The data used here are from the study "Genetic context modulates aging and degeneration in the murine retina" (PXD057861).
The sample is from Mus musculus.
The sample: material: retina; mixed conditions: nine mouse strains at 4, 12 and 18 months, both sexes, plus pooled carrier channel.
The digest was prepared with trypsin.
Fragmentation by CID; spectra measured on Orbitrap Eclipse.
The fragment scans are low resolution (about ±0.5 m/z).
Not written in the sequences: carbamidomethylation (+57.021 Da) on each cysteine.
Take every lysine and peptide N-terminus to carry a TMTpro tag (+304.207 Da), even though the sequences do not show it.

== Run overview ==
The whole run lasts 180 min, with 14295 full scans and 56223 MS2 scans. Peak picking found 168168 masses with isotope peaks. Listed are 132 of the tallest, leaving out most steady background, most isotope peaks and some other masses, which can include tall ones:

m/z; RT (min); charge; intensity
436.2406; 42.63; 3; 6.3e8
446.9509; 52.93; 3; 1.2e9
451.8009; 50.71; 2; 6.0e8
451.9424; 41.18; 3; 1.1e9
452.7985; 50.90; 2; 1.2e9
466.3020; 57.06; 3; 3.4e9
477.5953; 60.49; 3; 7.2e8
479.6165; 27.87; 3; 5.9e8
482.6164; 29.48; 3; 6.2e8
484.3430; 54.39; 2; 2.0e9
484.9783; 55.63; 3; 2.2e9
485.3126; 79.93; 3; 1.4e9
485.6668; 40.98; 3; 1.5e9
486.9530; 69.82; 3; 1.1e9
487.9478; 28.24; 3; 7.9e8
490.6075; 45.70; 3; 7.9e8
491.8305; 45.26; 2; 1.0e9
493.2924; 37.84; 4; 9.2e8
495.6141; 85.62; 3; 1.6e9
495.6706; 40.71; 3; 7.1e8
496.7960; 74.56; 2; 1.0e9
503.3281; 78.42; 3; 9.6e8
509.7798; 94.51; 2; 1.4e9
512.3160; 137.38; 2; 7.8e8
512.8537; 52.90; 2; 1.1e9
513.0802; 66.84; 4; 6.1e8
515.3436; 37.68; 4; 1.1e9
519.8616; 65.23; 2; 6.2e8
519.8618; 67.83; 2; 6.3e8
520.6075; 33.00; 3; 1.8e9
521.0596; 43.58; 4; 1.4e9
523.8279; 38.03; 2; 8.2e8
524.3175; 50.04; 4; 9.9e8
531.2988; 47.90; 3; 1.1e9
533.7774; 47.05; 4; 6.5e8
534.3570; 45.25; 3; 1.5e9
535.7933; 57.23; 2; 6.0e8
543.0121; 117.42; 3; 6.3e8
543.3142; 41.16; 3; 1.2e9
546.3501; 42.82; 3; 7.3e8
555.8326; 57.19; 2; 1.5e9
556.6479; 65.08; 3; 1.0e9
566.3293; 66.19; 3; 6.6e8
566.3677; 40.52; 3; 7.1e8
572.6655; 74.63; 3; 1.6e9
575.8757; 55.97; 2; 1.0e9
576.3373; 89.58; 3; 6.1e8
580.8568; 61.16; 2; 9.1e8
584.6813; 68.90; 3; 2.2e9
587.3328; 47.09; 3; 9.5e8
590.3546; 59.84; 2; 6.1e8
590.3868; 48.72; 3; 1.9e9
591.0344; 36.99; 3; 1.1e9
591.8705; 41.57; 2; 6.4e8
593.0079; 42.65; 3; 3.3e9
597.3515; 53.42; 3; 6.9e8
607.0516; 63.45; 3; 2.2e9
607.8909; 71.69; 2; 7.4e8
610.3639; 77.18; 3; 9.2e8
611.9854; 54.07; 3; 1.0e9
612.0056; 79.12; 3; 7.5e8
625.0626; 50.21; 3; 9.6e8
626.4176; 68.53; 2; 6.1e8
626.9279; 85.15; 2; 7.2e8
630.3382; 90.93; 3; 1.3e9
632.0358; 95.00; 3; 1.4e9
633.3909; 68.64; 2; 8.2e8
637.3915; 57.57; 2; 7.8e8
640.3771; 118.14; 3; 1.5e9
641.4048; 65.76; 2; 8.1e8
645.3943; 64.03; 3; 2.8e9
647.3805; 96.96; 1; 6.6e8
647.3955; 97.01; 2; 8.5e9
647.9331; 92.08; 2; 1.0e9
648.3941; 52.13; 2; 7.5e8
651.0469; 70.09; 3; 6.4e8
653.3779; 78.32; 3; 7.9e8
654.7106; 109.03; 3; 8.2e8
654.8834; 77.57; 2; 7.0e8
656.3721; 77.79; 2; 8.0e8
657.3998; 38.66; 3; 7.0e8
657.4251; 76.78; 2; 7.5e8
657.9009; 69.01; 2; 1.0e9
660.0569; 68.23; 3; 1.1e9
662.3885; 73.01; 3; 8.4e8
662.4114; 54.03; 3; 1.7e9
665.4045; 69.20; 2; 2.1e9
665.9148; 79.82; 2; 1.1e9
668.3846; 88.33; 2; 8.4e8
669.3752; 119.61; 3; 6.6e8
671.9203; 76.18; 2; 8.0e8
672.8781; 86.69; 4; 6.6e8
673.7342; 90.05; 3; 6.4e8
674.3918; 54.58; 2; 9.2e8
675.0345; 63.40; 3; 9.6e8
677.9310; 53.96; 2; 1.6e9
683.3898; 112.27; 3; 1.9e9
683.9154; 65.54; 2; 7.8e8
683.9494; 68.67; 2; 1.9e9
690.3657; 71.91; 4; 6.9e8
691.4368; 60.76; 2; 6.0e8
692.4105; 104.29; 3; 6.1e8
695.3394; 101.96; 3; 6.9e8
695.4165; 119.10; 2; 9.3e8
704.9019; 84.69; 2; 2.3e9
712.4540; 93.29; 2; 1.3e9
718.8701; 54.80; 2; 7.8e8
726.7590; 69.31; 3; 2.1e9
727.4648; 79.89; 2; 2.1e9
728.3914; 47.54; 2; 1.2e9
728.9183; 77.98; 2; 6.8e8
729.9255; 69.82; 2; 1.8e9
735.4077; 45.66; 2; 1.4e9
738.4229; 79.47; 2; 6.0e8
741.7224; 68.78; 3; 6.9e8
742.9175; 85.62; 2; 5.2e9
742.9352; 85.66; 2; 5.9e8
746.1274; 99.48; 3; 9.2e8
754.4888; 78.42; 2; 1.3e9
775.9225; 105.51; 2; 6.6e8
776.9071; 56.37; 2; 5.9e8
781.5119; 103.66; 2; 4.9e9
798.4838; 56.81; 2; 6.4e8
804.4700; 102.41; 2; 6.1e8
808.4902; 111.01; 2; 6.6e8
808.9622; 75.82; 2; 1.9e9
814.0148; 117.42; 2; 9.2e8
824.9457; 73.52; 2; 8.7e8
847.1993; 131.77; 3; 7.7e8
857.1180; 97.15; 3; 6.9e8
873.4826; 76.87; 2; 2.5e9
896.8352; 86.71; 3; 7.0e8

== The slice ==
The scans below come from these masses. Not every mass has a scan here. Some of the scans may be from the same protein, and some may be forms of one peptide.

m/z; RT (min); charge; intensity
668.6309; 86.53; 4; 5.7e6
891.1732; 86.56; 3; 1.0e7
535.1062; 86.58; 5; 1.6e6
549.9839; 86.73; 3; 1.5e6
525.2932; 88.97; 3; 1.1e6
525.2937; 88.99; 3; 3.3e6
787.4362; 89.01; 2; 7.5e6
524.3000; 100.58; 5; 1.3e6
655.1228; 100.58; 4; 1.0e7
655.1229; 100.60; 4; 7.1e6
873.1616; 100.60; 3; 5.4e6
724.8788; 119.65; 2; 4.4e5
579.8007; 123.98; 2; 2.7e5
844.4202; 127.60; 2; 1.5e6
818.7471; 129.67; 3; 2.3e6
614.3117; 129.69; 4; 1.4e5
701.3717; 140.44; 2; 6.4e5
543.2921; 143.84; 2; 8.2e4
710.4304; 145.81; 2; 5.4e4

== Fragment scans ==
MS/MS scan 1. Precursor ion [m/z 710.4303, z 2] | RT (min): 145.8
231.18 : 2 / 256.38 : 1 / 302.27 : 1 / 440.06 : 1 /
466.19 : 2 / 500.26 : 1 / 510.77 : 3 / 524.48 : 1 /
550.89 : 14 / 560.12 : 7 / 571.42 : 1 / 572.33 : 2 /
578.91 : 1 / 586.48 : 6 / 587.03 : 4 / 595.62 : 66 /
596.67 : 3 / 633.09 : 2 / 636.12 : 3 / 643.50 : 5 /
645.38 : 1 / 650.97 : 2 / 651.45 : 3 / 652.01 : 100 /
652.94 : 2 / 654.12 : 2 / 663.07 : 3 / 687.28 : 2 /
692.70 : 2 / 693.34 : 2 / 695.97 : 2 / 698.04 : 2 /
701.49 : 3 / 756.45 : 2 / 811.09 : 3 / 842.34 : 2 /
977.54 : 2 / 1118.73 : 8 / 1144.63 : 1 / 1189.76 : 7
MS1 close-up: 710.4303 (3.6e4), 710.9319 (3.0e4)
Ion assignments:
m/z 231.18: y2
m/z 586.48: b2-H2O
m/z 701.49: precursor-H2O++
m/z 1118.73: b7
m/z 1189.76: b8
Leading candidate: WISLNTVALV
Confidence: tentative, 50%
From: Clathrin heavy chain 1 (Cltc, Q68FD5), if the peptide is right

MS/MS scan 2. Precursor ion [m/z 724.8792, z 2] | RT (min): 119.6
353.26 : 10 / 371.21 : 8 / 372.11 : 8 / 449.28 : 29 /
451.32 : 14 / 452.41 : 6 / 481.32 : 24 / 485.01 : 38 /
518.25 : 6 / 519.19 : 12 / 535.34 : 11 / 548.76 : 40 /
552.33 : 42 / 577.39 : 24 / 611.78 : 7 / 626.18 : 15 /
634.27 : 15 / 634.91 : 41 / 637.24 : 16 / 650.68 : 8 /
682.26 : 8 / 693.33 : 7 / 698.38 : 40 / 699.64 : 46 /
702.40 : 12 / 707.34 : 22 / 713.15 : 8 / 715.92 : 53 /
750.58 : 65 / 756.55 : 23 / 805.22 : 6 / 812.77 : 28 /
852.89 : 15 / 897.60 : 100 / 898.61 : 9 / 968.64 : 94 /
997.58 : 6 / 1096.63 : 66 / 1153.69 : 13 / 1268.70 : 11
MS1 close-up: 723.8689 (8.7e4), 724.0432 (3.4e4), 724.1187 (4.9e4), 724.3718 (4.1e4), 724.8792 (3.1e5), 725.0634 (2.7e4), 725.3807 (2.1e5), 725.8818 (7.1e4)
Ion assignments:
m/z 353.26: y3
m/z 452.41: b1
m/z 481.32: y4
m/z 535.34: y5-NH3
m/z 552.33: y5
m/z 699.64: y6
m/z 715.92: precursor-H2O++
m/z 750.58: b4
m/z 897.60: b5
m/z 898.61: b5 isotope
m/z 968.64: b6
m/z 997.58: y9
m/z 1096.63: b7
m/z 1153.69: b8
Leading candidate: FNALFAQGNY
Confidence: firm, 99%
From: Clathrin heavy chain 1 (Cltc, Q68FD5)

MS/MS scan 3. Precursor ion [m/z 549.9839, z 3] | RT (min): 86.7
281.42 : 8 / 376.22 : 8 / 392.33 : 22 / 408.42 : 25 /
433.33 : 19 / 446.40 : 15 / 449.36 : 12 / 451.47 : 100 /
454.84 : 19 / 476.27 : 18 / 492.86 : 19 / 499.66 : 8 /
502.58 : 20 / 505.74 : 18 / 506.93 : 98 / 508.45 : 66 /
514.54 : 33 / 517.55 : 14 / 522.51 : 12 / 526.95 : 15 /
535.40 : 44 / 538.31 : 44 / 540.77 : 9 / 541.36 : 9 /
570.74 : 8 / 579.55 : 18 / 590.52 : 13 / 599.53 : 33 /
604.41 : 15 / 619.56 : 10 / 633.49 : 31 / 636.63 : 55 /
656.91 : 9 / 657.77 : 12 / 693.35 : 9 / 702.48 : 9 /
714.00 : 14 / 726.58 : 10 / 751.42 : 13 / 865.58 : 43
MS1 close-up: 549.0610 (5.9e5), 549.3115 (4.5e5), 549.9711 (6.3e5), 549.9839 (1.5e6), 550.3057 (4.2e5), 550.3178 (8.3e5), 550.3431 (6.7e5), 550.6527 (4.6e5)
Ion assignments:
m/z 392.33: y4++
m/z 433.33: b5++ or y1-H2O
m/z 449.36: y5++
m/z 451.47: y1
m/z 506.93: b6++
m/z 535.40: b7++
m/z 579.55: y2
m/z 590.52: b8-H2O++
m/z 599.53: b8++
m/z 604.41: b3
m/z 619.56: y3-NH3
m/z 636.63: y3
m/z 751.42: b4
m/z 865.58: b5
Leading candidate: AVEFNFGQK
Confidence: firm, 99%
From: Heterogeneous nuclear ribonucleoprotein U (Hnrnpu, Q8VEK3)

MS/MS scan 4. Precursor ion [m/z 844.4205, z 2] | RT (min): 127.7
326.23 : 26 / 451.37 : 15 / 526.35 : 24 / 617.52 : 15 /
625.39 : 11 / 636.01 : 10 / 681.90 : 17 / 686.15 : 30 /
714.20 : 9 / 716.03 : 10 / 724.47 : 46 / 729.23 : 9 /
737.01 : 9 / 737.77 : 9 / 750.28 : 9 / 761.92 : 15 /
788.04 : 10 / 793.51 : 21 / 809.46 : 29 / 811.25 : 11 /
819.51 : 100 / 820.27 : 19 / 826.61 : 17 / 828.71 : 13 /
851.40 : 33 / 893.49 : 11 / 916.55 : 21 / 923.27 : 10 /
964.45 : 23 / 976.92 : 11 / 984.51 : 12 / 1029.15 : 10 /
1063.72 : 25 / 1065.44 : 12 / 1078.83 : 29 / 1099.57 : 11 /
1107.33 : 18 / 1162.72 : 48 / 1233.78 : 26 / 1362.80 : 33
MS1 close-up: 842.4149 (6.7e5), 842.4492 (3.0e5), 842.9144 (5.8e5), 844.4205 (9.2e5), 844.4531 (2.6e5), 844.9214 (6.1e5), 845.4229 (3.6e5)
Ion assignments:
m/z 326.23: y2
m/z 526.35: y4
m/z 625.39: y5
m/z 724.47: b4
m/z 809.46: a5
m/z 819.51: b5-H2O
m/z 851.40: y7
m/z 916.55: b6-H2O
m/z 964.45: y8
m/z 1063.72: b7
m/z 1065.44: y9
m/z 1162.72: b8
m/z 1233.78: b9
m/z 1362.80: b10
Leading candidate: GNFTLPEVAECF
Confidence: firm, 99%
From: Heterogeneous nuclear ribonucleoprotein U (Hnrnpu, Q8VEK3)

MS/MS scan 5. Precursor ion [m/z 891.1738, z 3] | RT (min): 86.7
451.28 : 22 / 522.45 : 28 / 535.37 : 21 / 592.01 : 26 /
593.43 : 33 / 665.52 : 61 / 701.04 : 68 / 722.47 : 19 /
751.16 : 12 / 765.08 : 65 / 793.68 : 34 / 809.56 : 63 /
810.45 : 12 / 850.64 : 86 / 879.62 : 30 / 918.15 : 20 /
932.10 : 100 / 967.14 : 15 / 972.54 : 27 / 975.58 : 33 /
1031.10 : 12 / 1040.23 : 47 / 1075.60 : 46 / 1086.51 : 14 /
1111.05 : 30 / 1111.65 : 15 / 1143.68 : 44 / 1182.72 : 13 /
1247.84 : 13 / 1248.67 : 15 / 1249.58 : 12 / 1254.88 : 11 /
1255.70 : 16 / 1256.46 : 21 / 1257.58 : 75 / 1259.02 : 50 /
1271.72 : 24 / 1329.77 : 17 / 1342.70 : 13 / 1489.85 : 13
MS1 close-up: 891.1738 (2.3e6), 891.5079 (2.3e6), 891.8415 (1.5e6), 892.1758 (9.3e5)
Ion assignments:
m/z 451.28: y1
m/z 522.45: y2
m/z 535.37: b4++
m/z 592.01: b5++
m/z 593.43: y3
m/z 665.52: b6++
m/z 701.04: b7++
m/z 722.47: y4
m/z 765.08: b8++
m/z 793.68: b9++
m/z 809.56: y5
m/z 810.45: y5 isotope
m/z 850.64: b10++
m/z 932.10: b11++
m/z 972.54: y6
m/z 975.58: b12++
m/z 1031.10: b13-H2O++
m/z 1040.23: b13++
m/z 1075.60: b14++
m/z 1086.51: y7
m/z 1111.05: b15++
m/z 1143.68: y8
m/z 1182.72: b5
m/z 1271.72: y9
m/z 1329.77: b6
m/z 1342.70: y10
m/z 1489.85: y11
Leading candidate: KFNALFAQGNYSEAAK
Confidence: firm, 99%
From: Clathrin heavy chain 1 (Cltc, Q68FD5)

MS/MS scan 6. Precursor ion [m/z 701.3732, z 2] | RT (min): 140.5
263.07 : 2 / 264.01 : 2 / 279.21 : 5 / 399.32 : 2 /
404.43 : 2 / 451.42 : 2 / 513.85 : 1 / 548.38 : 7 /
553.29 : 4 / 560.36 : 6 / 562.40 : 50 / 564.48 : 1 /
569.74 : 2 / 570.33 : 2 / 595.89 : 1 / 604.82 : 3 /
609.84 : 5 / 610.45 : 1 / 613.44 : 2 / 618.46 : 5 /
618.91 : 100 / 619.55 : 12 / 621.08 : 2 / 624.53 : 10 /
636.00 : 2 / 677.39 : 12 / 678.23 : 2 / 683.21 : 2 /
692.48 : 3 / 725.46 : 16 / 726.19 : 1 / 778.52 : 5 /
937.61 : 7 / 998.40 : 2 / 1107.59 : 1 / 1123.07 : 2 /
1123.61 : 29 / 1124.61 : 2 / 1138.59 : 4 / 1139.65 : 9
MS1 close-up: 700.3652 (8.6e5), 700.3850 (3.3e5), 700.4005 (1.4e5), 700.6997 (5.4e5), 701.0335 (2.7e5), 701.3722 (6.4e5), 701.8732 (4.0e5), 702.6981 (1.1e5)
Ion assignments:
m/z 279.21: y2
m/z 404.43: b1
m/z 624.53: b3
m/z 677.39: y5
m/z 678.23: y5 isotope
m/z 692.48: precursor-H2O++
m/z 725.46: b4
m/z 778.52: y6
m/z 937.61: b6
m/z 1123.61: b7
m/z 1124.61: b7 isotope
Leading candidate: VGYTPDWIF
Confidence: firm, 99%
From: Clathrin heavy chain 1 (Cltc, Q68FD5)

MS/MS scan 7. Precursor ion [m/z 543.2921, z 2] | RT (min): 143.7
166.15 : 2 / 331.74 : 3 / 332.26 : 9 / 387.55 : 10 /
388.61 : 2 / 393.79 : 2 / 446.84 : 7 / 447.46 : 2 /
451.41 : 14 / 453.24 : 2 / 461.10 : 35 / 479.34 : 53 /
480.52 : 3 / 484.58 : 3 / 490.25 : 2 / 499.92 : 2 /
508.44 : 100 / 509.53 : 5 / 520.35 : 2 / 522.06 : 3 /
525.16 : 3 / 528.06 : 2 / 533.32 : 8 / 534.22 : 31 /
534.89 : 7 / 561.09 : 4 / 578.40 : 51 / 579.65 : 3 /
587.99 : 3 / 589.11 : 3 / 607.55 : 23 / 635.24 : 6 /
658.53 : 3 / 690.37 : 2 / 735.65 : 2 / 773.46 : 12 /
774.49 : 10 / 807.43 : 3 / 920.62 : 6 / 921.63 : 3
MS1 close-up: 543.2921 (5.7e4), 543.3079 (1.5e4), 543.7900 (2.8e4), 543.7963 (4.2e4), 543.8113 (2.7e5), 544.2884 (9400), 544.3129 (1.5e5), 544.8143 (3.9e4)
Ion assignments: no assignments
Leading candidate: not identified

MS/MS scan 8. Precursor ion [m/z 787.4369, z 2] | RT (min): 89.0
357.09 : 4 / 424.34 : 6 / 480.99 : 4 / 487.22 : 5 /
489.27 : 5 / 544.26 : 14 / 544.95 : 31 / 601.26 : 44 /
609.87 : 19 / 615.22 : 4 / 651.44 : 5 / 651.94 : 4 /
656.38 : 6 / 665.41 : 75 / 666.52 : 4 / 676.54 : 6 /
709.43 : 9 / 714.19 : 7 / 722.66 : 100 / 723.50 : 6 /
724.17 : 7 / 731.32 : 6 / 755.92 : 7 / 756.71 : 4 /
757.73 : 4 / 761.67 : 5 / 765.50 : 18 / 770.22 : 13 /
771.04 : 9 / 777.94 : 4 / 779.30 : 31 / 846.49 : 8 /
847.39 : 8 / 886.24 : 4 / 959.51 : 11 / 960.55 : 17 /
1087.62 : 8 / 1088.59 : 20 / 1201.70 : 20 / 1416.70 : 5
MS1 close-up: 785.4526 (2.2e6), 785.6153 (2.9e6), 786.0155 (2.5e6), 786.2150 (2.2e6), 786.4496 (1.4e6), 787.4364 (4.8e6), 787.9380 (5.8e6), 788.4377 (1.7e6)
Ion assignments:
m/z 357.09: y3-NH3
m/z 424.34: a1
m/z 487.22: y4
m/z 544.26: b6++
m/z 601.26: b7++
m/z 615.22: y5
m/z 709.43: b3
m/z 779.30: precursor-NH3++
m/z 846.49: b4
m/z 959.51: b5
m/z 1087.62: b6
Leading candidate: FQEHLQLQNL
Confidence: firm, 99%
From: Clathrin heavy chain 1 (Cltc, Q68FD5)

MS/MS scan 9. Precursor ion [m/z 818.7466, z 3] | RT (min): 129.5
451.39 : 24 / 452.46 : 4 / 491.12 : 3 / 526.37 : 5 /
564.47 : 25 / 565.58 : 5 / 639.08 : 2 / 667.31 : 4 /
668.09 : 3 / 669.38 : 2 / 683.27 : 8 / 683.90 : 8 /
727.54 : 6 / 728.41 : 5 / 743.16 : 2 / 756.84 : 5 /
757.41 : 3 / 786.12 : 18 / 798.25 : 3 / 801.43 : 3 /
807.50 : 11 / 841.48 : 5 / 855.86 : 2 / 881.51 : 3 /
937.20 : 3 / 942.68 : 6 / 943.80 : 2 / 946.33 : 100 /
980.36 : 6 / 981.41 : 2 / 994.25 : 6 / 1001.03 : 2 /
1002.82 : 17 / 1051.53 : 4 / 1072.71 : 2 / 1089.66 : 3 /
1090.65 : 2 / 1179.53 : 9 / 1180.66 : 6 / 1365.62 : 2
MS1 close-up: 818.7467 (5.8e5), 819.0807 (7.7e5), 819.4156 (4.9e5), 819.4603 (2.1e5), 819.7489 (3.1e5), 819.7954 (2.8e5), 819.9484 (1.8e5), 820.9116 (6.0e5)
Ion assignments:
m/z 451.39: y1
m/z 452.46: y1 isotope
m/z 526.37: b7++
m/z 564.47: y2
m/z 565.58: y2 isotope
m/z 683.27: b9++
m/z 727.54: y3
m/z 756.84: b10++
m/z 807.50: b11++
m/z 841.48: y4
m/z 881.51: b5
m/z 937.20: b13-H2O++
m/z 942.68: y5
m/z 943.80: y5 isotope
m/z 946.33: b13++
m/z 980.36: b6
m/z 981.41: b6 isotope
m/z 1002.82: b14++
m/z 1051.53: b7
m/z 1089.66: y6
m/z 1090.65: y6 isotope
m/z 1179.53: b8
m/z 1180.66: b8 isotope
m/z 1365.62: b9
Leading candidate: DCGDEVAQWFTNYLK
Confidence: firm, 99%
From: Mitochondrial amidoxime reducing component 2 (Mtarc2, Q922Q1)

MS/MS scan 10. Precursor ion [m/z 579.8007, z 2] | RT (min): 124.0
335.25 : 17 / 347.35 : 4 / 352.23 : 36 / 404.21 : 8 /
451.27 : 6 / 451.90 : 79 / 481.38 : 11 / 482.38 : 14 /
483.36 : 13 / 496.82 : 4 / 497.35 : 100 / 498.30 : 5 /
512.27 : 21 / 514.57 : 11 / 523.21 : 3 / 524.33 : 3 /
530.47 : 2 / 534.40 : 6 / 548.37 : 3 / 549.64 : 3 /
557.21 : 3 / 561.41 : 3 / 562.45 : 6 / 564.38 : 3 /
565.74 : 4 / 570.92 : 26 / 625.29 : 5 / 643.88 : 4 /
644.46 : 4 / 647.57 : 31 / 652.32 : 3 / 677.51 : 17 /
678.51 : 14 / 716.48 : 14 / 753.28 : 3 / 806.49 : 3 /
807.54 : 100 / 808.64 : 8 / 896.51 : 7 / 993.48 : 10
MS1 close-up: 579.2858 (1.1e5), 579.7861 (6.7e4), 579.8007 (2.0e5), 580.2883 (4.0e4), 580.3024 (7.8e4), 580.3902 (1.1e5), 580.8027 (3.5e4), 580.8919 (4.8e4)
Ion assignments:
m/z 335.25: y2-NH3
m/z 352.23: y2
m/z 512.27: y3
m/z 534.40: b3
m/z 570.92: precursor-H2O++
m/z 625.29: y4
m/z 647.57: b4
m/z 807.54: b5
m/z 808.64: b5 isotope
m/z 993.48: b6
Leading candidate: TGALCWF
Confidence: firm, 99%
From: 6-phosphogluconolactonase (Pgls, Q9CQ60)

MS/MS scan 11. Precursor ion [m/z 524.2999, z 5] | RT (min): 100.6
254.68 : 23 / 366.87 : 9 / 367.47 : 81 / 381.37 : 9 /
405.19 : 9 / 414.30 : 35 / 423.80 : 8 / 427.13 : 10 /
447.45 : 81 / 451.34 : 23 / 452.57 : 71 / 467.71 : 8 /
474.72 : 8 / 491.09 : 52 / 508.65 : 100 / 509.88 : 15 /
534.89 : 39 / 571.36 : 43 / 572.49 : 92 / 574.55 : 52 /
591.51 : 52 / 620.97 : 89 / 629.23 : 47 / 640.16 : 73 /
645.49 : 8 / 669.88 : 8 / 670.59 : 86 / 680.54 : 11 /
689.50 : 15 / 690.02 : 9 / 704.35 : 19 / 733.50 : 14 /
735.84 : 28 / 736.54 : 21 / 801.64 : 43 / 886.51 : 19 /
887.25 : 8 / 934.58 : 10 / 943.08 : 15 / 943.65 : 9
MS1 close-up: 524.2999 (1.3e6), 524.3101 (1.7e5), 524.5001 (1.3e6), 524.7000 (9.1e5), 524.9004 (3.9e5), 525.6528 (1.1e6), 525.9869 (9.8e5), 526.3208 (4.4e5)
Ion assignments:
m/z 254.68: y2++
m/z 367.47: y5++
m/z 423.80: y6++
m/z 427.13: b2++
m/z 451.34: y1
m/z 452.57: y7++
m/z 508.65: y8++ or y2
m/z 571.36: b4++
m/z 574.55: y9++
m/z 620.97: b5++
m/z 640.16: y10++
m/z 670.59: b6++
m/z 689.50: y11++
m/z 733.50: y5
m/z 735.84: b7++
m/z 801.64: b8++
m/z 886.51: b10++ or y7-NH3
m/z 943.08: b11++
Leading candidate: KDCEVVMMIGLPGAGK
Confidence: firm, 99%
From: Heterogeneous nuclear ribonucleoprotein U (Hnrnpu, Q8VEK3)

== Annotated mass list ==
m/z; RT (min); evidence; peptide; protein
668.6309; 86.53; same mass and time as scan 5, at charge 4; KFNALFAQGNYSEAAK; Cltc
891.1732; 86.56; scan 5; KFNALFAQGNYSEAAK; Cltc
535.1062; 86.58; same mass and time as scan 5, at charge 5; KFNALFAQGNYSEAAK; Cltc
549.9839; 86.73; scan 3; AVEFNFGQK; Hnrnpu
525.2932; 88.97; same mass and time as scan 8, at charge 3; FQEHLQLQNL; Cltc
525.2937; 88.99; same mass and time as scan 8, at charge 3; FQEHLQLQNL; Cltc
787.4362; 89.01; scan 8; FQEHLQLQNL; Cltc
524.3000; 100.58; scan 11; KDCEVVMMIGLPGAGK; Hnrnpu
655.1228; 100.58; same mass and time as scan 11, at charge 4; KDCEVVMMIGLPGAGK; Hnrnpu
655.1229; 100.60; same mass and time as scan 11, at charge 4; KDCEVVMMIGLPGAGK; Hnrnpu
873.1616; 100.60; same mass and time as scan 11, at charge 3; KDCEVVMMIGLPGAGK; Hnrnpu
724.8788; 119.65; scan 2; FNALFAQGNY; Cltc
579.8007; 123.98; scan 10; TGALCWF; Pgls
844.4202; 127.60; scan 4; GNFTLPEVAECF; Hnrnpu
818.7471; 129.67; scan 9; DCGDEVAQWFTNYLK; Mtarc2
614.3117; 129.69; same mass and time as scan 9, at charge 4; DCGDEVAQWFTNYLK; Mtarc2
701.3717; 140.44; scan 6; VGYTPDWIF; Cltc
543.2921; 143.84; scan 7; unknown; -
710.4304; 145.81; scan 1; WISLNTVALV (uncertain); Cltc, if the peptide is right

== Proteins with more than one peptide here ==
- Scans 2, 5, 6 and 8: 4 peptides of Clathrin heavy chain 1 (Cltc, Q68FD5). These scans cover residues 9-18, 367-382 and 508-516 of its 1675 residues. Scan 1 may belong here too.
- Scans 3, 4 and 11: 3 peptides of Heterogeneous nuclear ribonucleoprotein U (Hnrnpu, Q8VEK3). These scans cover residues 430-438, 471-486 and 614-625 of its 800 residues.